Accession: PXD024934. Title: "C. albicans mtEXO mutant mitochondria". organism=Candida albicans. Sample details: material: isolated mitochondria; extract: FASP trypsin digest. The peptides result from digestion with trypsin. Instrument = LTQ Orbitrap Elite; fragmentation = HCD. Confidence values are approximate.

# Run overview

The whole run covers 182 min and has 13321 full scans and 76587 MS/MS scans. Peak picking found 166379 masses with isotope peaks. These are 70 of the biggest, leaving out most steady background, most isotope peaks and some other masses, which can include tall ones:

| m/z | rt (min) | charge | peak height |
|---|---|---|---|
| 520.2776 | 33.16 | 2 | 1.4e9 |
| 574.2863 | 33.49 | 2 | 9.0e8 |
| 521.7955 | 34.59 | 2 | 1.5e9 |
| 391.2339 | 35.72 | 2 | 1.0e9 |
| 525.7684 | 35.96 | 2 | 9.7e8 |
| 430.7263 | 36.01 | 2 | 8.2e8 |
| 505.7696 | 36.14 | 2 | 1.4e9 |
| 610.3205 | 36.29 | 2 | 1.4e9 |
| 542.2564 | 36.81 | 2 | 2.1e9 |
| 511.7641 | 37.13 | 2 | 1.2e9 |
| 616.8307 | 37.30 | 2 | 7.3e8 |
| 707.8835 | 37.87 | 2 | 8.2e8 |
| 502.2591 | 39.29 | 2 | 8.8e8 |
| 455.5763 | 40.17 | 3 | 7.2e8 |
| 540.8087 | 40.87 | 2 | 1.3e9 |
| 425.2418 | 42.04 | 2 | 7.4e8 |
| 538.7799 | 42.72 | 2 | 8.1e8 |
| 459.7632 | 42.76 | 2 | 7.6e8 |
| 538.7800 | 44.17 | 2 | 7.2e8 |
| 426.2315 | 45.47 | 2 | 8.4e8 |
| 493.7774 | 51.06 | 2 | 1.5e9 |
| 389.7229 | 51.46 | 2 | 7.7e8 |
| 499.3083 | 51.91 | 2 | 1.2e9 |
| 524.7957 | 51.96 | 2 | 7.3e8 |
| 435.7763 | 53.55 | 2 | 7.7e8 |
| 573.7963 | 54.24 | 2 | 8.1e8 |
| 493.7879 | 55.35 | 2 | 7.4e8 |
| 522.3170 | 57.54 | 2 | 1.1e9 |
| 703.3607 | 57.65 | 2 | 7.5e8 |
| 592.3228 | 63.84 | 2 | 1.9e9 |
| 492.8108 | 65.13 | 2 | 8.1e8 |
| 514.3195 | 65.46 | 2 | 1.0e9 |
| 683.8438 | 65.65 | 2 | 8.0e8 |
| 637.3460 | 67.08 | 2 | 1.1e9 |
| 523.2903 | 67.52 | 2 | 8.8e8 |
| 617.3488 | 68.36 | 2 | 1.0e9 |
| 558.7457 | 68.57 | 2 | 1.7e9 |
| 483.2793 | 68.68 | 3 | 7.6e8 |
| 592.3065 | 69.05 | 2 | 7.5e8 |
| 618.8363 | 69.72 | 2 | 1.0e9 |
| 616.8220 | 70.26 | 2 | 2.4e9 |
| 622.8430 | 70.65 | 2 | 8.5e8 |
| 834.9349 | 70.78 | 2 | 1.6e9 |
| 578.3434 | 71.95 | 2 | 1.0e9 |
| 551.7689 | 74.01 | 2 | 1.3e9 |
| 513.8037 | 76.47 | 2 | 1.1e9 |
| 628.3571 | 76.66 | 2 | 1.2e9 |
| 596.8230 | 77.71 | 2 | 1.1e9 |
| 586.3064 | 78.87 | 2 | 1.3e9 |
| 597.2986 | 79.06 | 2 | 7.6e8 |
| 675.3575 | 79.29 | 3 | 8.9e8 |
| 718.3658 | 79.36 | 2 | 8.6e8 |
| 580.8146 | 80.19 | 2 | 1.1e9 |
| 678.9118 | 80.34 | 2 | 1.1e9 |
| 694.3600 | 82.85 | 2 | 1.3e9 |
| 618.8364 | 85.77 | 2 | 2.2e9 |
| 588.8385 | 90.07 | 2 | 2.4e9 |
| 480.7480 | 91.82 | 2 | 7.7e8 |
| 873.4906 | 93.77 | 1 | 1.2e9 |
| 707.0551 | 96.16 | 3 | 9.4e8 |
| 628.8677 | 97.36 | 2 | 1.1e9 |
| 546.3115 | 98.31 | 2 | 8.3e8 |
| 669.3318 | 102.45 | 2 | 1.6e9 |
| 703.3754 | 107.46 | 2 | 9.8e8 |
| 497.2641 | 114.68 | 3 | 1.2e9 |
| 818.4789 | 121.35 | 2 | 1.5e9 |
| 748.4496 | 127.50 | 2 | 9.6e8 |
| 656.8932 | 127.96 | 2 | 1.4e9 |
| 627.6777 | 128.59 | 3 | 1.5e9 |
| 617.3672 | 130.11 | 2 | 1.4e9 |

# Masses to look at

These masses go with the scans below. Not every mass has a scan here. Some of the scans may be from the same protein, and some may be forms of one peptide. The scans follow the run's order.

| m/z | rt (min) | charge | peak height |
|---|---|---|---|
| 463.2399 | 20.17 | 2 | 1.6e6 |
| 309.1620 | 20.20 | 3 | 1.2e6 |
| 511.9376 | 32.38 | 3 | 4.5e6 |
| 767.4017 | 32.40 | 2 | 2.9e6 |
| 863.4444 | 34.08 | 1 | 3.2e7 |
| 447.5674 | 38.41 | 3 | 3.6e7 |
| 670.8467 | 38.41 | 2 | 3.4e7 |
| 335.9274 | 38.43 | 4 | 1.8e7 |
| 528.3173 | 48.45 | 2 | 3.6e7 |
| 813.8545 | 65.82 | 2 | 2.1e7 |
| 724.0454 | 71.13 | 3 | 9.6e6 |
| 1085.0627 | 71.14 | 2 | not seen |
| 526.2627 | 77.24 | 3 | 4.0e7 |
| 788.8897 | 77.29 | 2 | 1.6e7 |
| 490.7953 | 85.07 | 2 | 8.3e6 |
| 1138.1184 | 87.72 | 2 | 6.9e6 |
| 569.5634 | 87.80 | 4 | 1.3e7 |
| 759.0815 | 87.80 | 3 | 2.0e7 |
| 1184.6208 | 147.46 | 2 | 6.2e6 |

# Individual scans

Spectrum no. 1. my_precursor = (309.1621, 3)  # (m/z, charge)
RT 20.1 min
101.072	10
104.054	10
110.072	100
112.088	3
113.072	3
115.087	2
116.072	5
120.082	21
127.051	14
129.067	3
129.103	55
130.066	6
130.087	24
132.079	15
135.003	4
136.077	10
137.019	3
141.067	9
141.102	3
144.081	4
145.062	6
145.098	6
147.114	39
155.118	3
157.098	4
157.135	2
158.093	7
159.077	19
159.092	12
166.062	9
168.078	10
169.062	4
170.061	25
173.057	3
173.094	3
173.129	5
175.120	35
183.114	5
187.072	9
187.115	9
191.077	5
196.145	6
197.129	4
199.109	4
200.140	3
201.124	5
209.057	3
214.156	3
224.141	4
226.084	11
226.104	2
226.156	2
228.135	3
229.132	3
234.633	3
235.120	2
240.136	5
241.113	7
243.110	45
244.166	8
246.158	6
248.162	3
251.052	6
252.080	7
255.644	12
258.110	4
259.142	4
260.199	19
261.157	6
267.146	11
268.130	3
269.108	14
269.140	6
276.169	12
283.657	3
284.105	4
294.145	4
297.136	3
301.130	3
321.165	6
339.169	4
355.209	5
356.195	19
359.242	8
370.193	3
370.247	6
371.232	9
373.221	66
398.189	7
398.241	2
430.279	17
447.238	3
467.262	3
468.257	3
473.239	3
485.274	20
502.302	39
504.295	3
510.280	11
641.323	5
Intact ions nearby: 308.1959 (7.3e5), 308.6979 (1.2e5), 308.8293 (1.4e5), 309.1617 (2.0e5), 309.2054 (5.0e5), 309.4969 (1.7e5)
Explained peaks: 101.072 -> a1, 104.054 -> imm(M), 110.072 -> imm(H), 112.088 -> imm(R-NH3), 158.093 -> a2, 168.078 -> b2-H2O, 169.062 -> b2-NH3, 175.120 -> y1, 187.115 -> y3^2+, 255.644 -> y4^2+, 259.142 -> y2-NH3, 267.146 -> b3-H2O, 268.130 -> b3-NH3, 276.169 -> y2, 321.165 -> y5^2+, 355.209 -> y3-H2O, 356.195 -> y3-NH3, 373.221 -> y3, 398.189 -> b4-H2O, 510.280 -> y4, 641.323 -> y5
Call: QGVMHPTR
How sure: secure

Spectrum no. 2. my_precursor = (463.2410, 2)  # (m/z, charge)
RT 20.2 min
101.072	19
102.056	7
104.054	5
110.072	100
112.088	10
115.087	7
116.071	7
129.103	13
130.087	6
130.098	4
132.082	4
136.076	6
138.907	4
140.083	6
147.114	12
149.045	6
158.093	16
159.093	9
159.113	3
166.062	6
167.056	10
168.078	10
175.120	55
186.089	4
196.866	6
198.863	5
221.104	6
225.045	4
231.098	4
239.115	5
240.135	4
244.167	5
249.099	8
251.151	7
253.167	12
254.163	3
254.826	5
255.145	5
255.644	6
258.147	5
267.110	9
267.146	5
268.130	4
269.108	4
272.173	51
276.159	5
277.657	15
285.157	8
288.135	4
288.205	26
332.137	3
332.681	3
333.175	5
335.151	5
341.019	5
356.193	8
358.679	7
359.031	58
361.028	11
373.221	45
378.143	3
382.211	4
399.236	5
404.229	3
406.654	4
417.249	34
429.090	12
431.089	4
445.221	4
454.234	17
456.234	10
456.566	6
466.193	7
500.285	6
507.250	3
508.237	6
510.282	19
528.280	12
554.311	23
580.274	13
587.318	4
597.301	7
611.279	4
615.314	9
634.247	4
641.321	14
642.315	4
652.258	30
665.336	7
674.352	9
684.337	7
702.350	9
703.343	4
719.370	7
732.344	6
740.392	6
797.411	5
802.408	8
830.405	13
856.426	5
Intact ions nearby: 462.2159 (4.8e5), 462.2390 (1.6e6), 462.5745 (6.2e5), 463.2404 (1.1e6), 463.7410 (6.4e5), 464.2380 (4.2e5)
The same neutral mass as scan 1, at another charge and at about the same time. The peaks in common include that scan's y1, y3, y4, y4^2+ and y5.
Explained peaks: 101.072 -> a1, 104.054 -> imm(M), 110.072 -> imm(H), 112.088 -> imm(R-NH3), 158.093 -> a2, 168.078 -> b2-H2O, 175.120 -> y1, 186.089 -> b2, 255.644 -> y4^2+, 267.146 -> b3-H2O, 268.130 -> b3-NH3, 285.157 -> b3, 356.193 -> y3-NH3, 373.221 -> y3, 454.234 -> prec-H2O^2+, 510.282 -> y4, 641.321 -> y5, 740.392 -> y6, 797.411 -> y7
Call: QGVMHPTR
How sure: secure
Probable co-eluting peptide: IREESSQHELR/3 at m/z 461.91, with 288.205 -> y2, 399.236 -> b3, 417.249 -> y3, 528.280 -> b4, 554.311 -> y4, 615.314 -> b5, 702.350 -> b6, 830.405 -> b7, 856.426 -> y7

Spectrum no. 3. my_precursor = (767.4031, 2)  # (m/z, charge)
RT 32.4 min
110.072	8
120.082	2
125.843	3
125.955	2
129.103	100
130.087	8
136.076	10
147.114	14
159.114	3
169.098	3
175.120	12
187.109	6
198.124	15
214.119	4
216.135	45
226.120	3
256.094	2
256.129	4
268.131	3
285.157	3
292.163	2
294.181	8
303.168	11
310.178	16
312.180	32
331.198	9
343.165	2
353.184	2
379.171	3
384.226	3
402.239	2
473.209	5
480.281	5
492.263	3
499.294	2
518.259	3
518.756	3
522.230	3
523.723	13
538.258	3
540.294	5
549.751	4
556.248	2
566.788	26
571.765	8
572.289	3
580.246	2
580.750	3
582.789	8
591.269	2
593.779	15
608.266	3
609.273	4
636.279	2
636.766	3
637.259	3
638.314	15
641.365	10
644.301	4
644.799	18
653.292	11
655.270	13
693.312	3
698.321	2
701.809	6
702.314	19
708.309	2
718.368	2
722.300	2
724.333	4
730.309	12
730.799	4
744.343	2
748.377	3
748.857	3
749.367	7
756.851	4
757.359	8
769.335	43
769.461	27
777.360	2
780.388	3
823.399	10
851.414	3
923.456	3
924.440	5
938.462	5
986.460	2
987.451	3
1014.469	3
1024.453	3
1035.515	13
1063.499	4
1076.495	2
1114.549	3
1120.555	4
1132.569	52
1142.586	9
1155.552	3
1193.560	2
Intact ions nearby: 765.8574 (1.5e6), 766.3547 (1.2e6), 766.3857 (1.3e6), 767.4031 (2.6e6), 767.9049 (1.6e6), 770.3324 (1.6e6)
Explained peaks: 129.103 -> y1-H2O, 130.087 -> y1-NH3, 136.076 -> imm(Y), 147.114 -> y1, 159.114 -> a2, 169.098 -> b2-H2O, 187.109 -> b2, 256.129 -> b3-H2O, 285.157 -> int SSK-H2O, 303.168 -> int SSK, 310.178 -> y2, 353.184 -> int PPSA, 384.226 -> b4-H2O, 402.239 -> b4, 480.281 -> y4, 499.294 -> b5, 518.259 -> y10^2+, 518.756 -> b11-H2O^2+, 566.788 -> y11^2+, 780.388 -> y7, 851.414 -> y8, 938.462 -> y9, 1035.515 -> y10, 1114.549 -> y11-H2O, 1132.569 -> y11
Call: VSSKPPSAANDAVYK
How sure: secure

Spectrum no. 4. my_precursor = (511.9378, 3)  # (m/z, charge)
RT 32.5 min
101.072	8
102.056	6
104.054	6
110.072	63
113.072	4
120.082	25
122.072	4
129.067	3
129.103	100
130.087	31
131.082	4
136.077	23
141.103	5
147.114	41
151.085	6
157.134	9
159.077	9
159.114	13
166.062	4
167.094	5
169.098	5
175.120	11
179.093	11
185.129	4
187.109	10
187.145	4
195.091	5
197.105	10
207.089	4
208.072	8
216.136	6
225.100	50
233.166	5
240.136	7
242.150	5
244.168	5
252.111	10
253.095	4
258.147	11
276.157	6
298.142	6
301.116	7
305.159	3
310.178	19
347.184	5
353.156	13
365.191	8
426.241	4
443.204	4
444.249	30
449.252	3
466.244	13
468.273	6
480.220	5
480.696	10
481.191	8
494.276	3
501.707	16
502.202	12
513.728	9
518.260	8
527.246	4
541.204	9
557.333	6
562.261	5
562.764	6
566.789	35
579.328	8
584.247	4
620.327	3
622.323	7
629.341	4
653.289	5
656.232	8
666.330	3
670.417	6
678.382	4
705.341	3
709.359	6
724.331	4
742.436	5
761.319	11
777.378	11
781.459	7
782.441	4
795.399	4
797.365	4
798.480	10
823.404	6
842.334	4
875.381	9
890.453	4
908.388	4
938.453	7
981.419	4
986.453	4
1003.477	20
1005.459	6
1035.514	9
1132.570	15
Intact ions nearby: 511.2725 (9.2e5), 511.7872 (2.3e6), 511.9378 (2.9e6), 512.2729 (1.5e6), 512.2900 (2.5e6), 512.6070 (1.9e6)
Same neutral mass as scan 3, in a different charge state and at about the same time. The peaks in common include scan 3's b2, y1, y2, y10, y10^2+, y11 and y11^2+.
Explained peaks: 129.103 -> y1-H2O, 130.087 -> y1-NH3, 136.077 -> imm(Y), 147.114 -> y1, 159.114 -> a2, 169.098 -> b2-H2O, 187.109 -> b2, 301.116 -> int AND, 310.178 -> y2, 518.260 -> y10^2+, 566.789 -> y11^2+, 622.323 -> y12-NH3^2+, 709.359 -> y6, 1035.514 -> y10, 1132.570 -> y11
Call: VSSKPPSAANDAVYK
How sure: secure

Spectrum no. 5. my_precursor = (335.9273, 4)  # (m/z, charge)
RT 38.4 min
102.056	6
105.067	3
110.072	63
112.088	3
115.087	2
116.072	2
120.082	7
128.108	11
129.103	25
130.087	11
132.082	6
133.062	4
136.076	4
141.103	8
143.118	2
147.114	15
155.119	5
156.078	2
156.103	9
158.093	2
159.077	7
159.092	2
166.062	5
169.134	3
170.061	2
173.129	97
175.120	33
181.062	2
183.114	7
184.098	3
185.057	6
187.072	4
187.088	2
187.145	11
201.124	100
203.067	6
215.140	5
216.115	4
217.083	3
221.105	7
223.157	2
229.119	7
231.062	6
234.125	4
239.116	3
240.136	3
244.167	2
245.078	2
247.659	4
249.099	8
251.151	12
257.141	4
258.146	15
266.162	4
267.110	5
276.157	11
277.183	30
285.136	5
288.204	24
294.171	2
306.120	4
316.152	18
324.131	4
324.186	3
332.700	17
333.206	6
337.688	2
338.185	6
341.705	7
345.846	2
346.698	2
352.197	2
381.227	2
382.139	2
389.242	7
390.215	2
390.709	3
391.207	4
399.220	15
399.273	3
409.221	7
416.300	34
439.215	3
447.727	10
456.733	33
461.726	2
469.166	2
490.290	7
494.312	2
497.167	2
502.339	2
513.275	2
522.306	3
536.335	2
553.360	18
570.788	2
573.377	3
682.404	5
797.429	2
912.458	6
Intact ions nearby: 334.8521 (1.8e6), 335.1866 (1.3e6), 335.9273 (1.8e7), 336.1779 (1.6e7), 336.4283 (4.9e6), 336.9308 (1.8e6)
Explained peaks: 102.056 -> imm(E), 110.072 -> imm(H), 112.088 -> imm(R-NH3), 158.093 -> y1-NH3, 173.129 -> a2, 175.120 -> y1, 183.114 -> b2-H2O, 201.124 -> b2, 203.067 -> int DD-CO, 217.083 -> int DE-CO, 229.119 -> int ID, 231.062 -> int DD, 239.116 -> int EH-CO, 245.078 -> int DE, 249.099 -> int EH-H2O, 257.141 -> y8^4+, 266.162 -> int HK, 267.110 -> int EH, 277.183 -> y4^2+, 288.204 -> y2, 316.152 -> b3, 332.700 -> y5-H2O^2+, 341.705 -> y5^2+, 382.139 -> int DEH, 390.215 -> y6-H2O^2+, 390.709 -> y6-NH3^2+, 399.220 -> y6^2+, 399.273 -> y3-NH3, 416.300 -> y3, 447.727 -> y7-H2O^2+, 456.733 -> y7^2+, 497.167 -> int DDEH, 513.275 -> y8^2+, 536.335 -> y4-NH3, 553.360 -> y4, 570.788 -> y9^2+, 682.404 -> y5, 797.429 -> y6, 912.458 -> y7
Call: SIDIDDEHKLR
How sure: secure

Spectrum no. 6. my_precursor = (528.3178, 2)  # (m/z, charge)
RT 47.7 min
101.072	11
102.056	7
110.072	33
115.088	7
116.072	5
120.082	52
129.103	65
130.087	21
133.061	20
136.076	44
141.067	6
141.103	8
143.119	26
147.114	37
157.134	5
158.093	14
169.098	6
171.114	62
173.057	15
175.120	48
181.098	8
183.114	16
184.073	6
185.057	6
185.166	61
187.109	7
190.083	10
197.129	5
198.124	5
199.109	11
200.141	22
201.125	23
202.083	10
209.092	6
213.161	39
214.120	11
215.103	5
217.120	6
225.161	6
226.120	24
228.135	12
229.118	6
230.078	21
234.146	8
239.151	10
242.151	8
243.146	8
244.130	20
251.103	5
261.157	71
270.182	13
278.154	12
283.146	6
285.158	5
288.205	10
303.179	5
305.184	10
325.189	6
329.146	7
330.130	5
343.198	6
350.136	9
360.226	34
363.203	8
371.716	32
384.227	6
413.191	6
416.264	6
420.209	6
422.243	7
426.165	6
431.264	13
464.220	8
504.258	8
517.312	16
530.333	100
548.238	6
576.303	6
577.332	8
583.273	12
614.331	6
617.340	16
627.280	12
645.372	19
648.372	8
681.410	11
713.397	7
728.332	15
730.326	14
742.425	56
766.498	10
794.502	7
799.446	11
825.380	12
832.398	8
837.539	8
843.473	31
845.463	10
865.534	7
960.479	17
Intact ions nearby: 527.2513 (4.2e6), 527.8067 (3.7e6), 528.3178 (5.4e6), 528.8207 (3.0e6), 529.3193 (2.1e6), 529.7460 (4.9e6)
Explained peaks: 101.072 -> imm(Q), 158.093 -> y1-NH3, 175.120 -> y1, 185.166 -> a2, 213.161 -> b2, 303.179 -> y2, 325.189 -> int QTL-H2O, 343.198 -> int QTL, 363.203 -> y6-NH3^2+, 371.716 -> y6^2+, 416.264 -> y3, 422.243 -> y7^2+, 517.312 -> y4, 645.372 -> y5, 742.425 -> y6, 843.473 -> y7
Call: LVTPQTLQR
How sure: secure

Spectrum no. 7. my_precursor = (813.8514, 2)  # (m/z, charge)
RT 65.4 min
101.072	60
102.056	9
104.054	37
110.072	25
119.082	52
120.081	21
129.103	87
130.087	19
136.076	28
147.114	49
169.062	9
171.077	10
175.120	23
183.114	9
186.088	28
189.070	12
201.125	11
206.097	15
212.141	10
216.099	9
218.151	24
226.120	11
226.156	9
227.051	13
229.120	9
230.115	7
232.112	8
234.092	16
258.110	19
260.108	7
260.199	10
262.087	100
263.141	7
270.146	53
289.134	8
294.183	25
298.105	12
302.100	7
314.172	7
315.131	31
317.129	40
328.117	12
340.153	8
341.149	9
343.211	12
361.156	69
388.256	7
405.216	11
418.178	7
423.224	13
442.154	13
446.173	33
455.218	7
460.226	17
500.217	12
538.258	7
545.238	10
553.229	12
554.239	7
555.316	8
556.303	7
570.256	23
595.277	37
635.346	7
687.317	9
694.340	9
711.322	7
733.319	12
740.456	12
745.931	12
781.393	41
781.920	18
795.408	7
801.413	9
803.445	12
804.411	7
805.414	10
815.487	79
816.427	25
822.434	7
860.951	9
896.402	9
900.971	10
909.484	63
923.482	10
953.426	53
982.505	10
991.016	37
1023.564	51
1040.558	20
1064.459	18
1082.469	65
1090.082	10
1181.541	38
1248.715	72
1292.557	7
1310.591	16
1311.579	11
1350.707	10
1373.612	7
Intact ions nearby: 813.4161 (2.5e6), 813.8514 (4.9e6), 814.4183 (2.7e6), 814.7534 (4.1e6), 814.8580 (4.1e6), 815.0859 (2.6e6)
Explained peaks: 101.072 -> imm(Q), 102.056 -> imm(E), 104.054 -> imm(M), 120.081 -> imm(F), 129.103 -> y1-H2O, 130.087 -> y1-NH3, 147.114 -> y1, 189.070 -> b2, 289.134 -> a3, 294.183 -> y2, 302.100 -> int EGD, 315.131 -> int GQE, 317.129 -> b3, 405.216 -> y3-H2O, 418.178 -> a4, 423.224 -> y3, 446.173 -> b4, 538.258 -> y4, 545.238 -> b5, 595.277 -> y5, 694.340 -> y6, 896.402 -> y8, 953.426 -> y9, 1064.459 -> y10-H2O, 1082.469 -> y10, 1181.541 -> y11, 1292.557 -> y12-H2O, 1310.591 -> y12
Call: MGQEVEGDSVGDEFK
How sure: probable

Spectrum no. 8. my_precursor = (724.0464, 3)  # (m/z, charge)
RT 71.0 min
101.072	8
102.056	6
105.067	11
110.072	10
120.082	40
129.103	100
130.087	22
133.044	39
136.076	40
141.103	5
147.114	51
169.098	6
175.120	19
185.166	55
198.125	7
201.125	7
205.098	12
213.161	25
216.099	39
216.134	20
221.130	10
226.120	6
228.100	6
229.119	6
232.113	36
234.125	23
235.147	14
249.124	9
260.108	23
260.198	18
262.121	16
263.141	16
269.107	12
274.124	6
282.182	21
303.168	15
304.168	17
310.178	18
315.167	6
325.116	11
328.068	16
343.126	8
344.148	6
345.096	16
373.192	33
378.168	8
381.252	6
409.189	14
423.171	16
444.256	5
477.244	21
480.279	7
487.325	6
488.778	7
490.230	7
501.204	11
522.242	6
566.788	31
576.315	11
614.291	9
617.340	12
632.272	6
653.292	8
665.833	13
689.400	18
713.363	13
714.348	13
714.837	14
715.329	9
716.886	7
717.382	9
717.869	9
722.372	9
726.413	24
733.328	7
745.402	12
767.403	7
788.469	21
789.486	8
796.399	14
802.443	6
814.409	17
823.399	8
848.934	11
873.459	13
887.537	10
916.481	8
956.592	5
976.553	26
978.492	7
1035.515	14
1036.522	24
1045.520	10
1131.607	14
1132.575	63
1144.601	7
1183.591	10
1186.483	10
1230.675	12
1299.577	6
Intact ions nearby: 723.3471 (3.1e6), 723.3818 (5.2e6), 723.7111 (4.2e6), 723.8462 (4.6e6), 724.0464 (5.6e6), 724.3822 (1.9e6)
Explained peaks: 129.103 -> y1-H2O, 130.087 -> y1-NH3, 133.044 -> imm(C(cam)), 136.076 -> imm(Y), 147.114 -> y1, 185.166 -> a2, 213.161 -> b2, 303.168 -> int SSK, 310.178 -> y2, 373.192 -> b3, 423.171 -> int C[Carbamidomethyl]VY, 480.279 -> y4, 522.242 -> int C[Carbamidomethyl]VYV, 566.788 -> y11^2+, 665.833 -> y13-NH3^2+, 717.869 -> y14^2+, 767.403 -> y15^2+, 848.934 -> y16^2+, 978.492 -> y18^2+, 1035.515 -> y10, 1036.522 -> y10 isotope, 1132.575 -> y11
Call: VLC[Carbamidomethyl]VYVSSKPPSAANDAVYK with an M+2 precursor
How sure: secure

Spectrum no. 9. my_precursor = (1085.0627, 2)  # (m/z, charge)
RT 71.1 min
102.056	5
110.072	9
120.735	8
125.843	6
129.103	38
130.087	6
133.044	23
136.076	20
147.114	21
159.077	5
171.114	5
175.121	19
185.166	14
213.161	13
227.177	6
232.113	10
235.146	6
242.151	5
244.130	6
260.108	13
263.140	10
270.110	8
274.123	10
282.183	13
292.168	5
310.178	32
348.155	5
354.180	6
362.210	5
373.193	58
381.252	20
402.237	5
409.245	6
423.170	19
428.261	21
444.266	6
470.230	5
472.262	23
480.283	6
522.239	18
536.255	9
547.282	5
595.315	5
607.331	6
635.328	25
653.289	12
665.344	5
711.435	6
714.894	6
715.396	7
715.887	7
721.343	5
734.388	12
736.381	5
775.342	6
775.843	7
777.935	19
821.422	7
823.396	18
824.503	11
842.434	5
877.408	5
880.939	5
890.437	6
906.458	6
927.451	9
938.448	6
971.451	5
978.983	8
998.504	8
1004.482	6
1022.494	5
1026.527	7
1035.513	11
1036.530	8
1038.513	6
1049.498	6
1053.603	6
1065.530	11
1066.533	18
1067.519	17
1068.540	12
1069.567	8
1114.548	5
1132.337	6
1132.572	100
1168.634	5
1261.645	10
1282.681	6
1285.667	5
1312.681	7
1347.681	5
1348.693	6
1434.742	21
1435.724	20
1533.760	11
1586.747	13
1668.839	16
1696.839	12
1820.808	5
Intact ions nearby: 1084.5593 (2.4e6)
Explained peaks: 129.103 -> y1-H2O, 130.087 -> y1-NH3, 133.044 -> imm(C(cam)), 136.076 -> imm(Y), 147.114 -> y1, 185.166 -> a2, 213.161 -> b2, 292.168 -> y2-H2O, 310.178 -> y2, 362.210 -> int VYV, 373.193 -> b3, 402.237 -> int VSSK, 409.245 -> y3, 423.170 -> int C[Carbamidomethyl]VY, 444.266 -> a4, 472.262 -> b4, 480.283 -> y4, 522.239 -> int C[Carbamidomethyl]VYV, 536.255 -> int LC[Carbamidomethyl]VY, 595.315 -> y5, 607.331 -> a5, 635.328 -> b5, 665.344 -> y13-H2O^2+, 734.388 -> b6, 821.422 -> b7, 890.437 -> b8-H2O, 938.448 -> y9, 1026.527 -> y19-NH3^2+, 1035.513 -> y10, 1036.530 -> b9, 1114.548 -> y11-H2O, 1132.572 -> y11, 1347.681 -> y13, 1348.693 -> y13 isotope, 1434.742 -> y14, 1696.839 -> y16
Call: VLC[Carbamidomethyl]VYVSSKPPSAANDAVYK with an M+1 precursor
How sure: secure

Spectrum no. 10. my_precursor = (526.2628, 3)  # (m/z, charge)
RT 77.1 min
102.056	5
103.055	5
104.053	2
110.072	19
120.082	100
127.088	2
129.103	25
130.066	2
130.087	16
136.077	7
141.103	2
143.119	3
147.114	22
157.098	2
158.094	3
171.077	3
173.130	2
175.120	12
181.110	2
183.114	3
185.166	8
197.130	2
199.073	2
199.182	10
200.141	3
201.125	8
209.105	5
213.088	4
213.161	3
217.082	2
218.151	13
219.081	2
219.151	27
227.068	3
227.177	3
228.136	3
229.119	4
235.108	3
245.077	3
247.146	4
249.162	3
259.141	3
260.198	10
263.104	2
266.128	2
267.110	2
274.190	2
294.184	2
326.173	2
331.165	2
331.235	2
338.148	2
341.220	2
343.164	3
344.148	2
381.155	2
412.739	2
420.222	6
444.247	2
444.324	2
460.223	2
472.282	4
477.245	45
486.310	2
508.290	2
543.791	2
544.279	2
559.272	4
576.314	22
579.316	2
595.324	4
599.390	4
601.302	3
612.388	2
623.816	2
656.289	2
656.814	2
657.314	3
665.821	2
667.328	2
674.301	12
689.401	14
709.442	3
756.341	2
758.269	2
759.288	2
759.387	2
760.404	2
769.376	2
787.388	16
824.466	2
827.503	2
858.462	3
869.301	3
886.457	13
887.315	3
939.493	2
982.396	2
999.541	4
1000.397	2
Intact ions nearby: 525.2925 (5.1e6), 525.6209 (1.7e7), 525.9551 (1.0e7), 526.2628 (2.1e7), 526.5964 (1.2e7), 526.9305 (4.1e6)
Explained peaks: 102.056 -> imm(E), 110.072 -> imm(H), 120.082 -> imm(F), 129.103 -> y1-H2O, 130.087 -> y1-NH3, 147.114 -> y1, 200.141 -> y2-H2O, 201.125 -> y2-NH3, 218.151 -> y2, 219.151 -> a2, 247.146 -> b2, 331.235 -> y3, 344.148 -> int VED, 381.155 -> int DHQ, 412.739 -> y7^2+, 444.324 -> y4, 543.791 -> y9^2+, 601.302 -> y10^2+, 656.814 -> y11-H2O^2+, 657.314 -> y11-NH3^2+, 665.821 -> y11^2+, 709.442 -> y6, 824.466 -> y7, 939.493 -> y8
Call: FVEDFDDHQLIAK
How sure: secure

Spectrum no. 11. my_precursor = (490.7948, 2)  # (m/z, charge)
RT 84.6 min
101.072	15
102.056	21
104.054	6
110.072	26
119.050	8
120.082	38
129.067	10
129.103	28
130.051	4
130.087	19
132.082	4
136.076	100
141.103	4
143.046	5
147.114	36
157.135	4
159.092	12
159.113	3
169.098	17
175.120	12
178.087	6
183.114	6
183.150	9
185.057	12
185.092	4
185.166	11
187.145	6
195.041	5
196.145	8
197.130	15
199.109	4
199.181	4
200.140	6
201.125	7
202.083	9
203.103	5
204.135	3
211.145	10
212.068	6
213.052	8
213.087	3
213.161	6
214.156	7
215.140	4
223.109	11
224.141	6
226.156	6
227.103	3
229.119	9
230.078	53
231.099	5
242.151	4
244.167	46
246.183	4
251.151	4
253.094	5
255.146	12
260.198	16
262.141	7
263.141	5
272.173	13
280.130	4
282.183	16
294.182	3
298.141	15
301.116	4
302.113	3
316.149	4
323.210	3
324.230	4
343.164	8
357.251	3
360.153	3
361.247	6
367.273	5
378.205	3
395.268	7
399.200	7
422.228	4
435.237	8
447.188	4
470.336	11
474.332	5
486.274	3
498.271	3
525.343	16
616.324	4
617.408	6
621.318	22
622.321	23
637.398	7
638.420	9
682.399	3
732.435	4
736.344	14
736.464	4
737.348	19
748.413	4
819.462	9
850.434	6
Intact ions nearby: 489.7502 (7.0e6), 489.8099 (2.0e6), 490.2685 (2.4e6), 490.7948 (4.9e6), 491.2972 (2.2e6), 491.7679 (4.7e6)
Explained peaks: 129.103 -> y1-H2O, 130.087 -> y1-NH3, 147.114 -> y1, 202.083 -> a2, 212.068 -> b2-H2O, 213.052 -> b2-NH3, 226.156 -> y2-H2O, 230.078 -> b2, 244.167 -> y2, 282.183 -> int LPA, 324.230 -> int ILP, 343.164 -> b3, 357.251 -> y3, 395.268 -> int ILPA, 525.343 -> y5
Call: DNILPAIPK
How sure: secure
Probable co-eluting peptide: GALDWYPR/2 at m/z 489.25, with 129.067 -> b2, 175.120 -> y1, 242.151 -> b3, 272.173 -> y2, 435.237 -> y3, 621.318 -> y4, 736.344 -> y5

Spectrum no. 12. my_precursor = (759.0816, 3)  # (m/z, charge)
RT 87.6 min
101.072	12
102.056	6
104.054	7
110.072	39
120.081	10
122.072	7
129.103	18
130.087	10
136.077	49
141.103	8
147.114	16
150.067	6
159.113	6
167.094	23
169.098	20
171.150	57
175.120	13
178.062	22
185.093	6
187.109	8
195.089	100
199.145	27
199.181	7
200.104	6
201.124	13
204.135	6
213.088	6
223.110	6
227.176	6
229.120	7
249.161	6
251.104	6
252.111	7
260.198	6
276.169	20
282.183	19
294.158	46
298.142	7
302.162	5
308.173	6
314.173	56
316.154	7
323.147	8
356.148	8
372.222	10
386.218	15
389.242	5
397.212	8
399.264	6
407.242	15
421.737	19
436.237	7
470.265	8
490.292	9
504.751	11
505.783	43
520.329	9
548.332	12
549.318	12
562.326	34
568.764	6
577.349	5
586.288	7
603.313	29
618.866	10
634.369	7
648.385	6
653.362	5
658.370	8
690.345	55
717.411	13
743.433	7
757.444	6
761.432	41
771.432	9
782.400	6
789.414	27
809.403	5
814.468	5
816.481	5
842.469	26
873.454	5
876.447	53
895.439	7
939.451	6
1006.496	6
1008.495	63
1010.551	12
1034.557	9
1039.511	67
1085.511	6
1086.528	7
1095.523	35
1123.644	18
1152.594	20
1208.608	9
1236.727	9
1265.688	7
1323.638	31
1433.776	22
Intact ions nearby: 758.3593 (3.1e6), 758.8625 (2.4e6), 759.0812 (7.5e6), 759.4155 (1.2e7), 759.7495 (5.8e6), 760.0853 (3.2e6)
Explained peaks: 102.056 -> imm(E), 110.072 -> imm(H), 136.077 -> imm(Y), 141.103 -> int AP-CO, 159.113 -> int SV-CO, 167.094 -> a2, 169.098 -> int AP, 175.120 -> y1, 185.093 -> int SP, 187.109 -> int SV, 195.089 -> b2, 199.181 -> int LL-CO, 223.110 -> int YS-CO, 227.176 -> int LL, 251.104 -> int YS, 252.111 -> int GGH, 276.169 -> y2, 282.183 -> int PAL, 294.158 -> b3, 302.162 -> y5^2+, 323.147 -> int GGHA, 386.218 -> b8^2+, 407.242 -> b4, 421.737 -> b9^2+, 470.265 -> b10^2+, 505.783 -> b11^2+, 520.329 -> b5, 562.326 -> b12^2+, 577.349 -> b6, 586.288 -> y5-NH3, 603.313 -> y5, 618.866 -> b13^2+, 634.369 -> b7, 690.345 -> y6, 743.433 -> a8, 771.432 -> b8, 789.414 -> y7, 814.468 -> a9, 842.469 -> b9, 876.447 -> y8, 1010.551 -> b11, 1039.511 -> y9, 1123.644 -> b12, 1152.594 -> y10, 1236.727 -> b13, 1265.688 -> y11, 1433.776 -> y13
Call: GHVLLGGHAPALIYSVSPTETR
How sure: secure

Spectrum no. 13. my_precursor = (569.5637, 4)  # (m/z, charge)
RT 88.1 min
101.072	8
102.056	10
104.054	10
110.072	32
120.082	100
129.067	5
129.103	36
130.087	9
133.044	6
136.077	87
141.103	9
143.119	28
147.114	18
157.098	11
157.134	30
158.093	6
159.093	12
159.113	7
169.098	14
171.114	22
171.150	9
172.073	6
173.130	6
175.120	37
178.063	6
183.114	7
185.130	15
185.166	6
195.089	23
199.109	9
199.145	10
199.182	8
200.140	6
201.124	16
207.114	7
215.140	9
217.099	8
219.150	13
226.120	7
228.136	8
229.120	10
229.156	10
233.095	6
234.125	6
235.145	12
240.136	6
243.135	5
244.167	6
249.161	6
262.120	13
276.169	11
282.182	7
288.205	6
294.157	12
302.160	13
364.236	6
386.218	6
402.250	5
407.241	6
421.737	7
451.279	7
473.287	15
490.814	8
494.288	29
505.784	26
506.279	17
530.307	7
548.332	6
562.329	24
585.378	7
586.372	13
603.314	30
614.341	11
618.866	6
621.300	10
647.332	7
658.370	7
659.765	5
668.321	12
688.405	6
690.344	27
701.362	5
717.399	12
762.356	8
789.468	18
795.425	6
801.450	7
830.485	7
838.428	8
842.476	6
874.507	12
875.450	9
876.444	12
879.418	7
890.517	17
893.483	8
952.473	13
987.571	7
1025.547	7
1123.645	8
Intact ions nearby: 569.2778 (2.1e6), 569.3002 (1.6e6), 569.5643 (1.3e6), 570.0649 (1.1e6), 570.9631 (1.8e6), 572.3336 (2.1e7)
The same neutral mass as scan 12, at another charge. The peaks in common include that scan's b12^2+, b13^2+, y1, y2, y5, y5^2+, y6 and y8.
Explained peaks: 102.056 -> imm(E), 110.072 -> imm(H), 136.077 -> imm(Y), 158.093 -> y1-NH3, 175.120 -> y1, 195.089 -> b2, 228.136 -> int LGG, 240.136 -> int APA, 276.169 -> y2, 282.182 -> int PAL, 294.157 -> b3, 302.160 -> y5^2+, 386.218 -> b8^2+, 407.241 -> b4, 421.737 -> b9^2+, 505.784 -> b11^2+, 562.329 -> b12^2+, 603.314 -> y5, 618.866 -> b13^2+, 690.344 -> y6, 717.399 -> y13^2+, 842.476 -> b9, 876.444 -> y8, 1123.645 -> b12
Call: GHVLLGGHAPALIYSVSPTETR
How sure: secure

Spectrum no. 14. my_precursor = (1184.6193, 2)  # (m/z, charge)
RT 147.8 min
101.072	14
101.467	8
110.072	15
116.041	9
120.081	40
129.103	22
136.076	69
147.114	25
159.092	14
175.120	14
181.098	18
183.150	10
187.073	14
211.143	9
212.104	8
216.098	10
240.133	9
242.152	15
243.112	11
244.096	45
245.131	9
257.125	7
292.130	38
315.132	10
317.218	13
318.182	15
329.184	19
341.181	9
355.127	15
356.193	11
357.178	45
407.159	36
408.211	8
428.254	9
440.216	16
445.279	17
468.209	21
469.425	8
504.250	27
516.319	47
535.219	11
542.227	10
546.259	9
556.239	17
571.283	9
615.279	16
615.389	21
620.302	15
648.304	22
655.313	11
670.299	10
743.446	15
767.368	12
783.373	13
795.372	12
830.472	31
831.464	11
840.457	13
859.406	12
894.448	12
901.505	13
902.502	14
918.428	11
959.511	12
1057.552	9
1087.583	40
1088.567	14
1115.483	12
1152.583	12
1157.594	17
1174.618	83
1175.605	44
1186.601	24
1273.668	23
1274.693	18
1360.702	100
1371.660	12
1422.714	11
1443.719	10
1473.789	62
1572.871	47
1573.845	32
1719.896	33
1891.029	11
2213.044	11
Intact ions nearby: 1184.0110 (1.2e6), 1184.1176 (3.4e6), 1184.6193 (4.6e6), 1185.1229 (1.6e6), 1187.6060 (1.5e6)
Explained peaks: nothing assigned
Call: no reliable match
A peptide near this m/z would explain some peaks: YQDAGLFVISVSGEASQVAQGIK/2 at m/z 1184.12, with 147.114 -> y1, 292.130 -> b2, 317.218 -> y3, 407.159 -> b3, 445.279 -> y4, 743.446 -> y7, 795.372 -> b7, 830.472 -> y8, 901.505 -> y9, 1273.668 -> y13, 1360.702 -> y14, 1473.789 -> y15

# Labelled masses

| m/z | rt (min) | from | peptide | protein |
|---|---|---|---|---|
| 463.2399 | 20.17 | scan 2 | QGVMHPTR | RPS6A |
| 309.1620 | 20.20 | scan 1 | QGVMHPTR | RPS6A |
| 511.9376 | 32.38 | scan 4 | VSSKPPSAANDAVYK | ERG1 |
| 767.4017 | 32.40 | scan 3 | VSSKPPSAANDAVYK | ERG1 |
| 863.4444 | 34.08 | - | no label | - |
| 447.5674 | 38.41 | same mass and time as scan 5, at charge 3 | SIDIDDEHKLR | RPS6A |
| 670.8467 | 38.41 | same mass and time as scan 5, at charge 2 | SIDIDDEHKLR | RPS6A |
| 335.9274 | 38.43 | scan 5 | SIDIDDEHKLR | RPS6A |
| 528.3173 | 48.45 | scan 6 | LVTPQTLQR | RPS6A |
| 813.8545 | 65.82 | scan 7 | MGQEVEGDSVGDEFK | RPS6A |
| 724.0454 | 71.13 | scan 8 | VLC[Carbamidomethyl]VYVSSKPPSAANDAVYK with an M+2 precursor | ERG1 |
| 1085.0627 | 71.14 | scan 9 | VLC[Carbamidomethyl]VYVSSKPPSAANDAVYK with an M+1 precursor | ERG1 |
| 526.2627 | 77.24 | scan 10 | FVEDFDDHQLIAK | ERG1 |
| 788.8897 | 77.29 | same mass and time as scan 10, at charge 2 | FVEDFDDHQLIAK | ERG1 |
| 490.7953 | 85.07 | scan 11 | DNILPAIPK | ERG1 |
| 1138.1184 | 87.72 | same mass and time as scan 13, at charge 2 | GHVLLGGHAPALIYSVSPTETR | ERG1 |
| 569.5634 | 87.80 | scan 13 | GHVLLGGHAPALIYSVSPTETR | ERG1 |
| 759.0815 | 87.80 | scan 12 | GHVLLGGHAPALIYSVSPTETR | ERG1 |
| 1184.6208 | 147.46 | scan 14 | no label | - |

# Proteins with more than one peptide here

- Scans 1, 2, 5, 6 and 7: 4 peptides of Small ribosomal subunit protein eS6 (RPS6A, A0A1D8PL99). These scans cover residues 15-25, 32-46, 65-72 and 178-186 of its 236 residues.
- Scans 3, 4, 8, 9, 10, 11, 12 and 13: 5 peptides of Squalene epoxidase ERG1 (ERG1, Q92206). These scans cover residues 238-279, 283-291 and 363-375 of its 496 residues.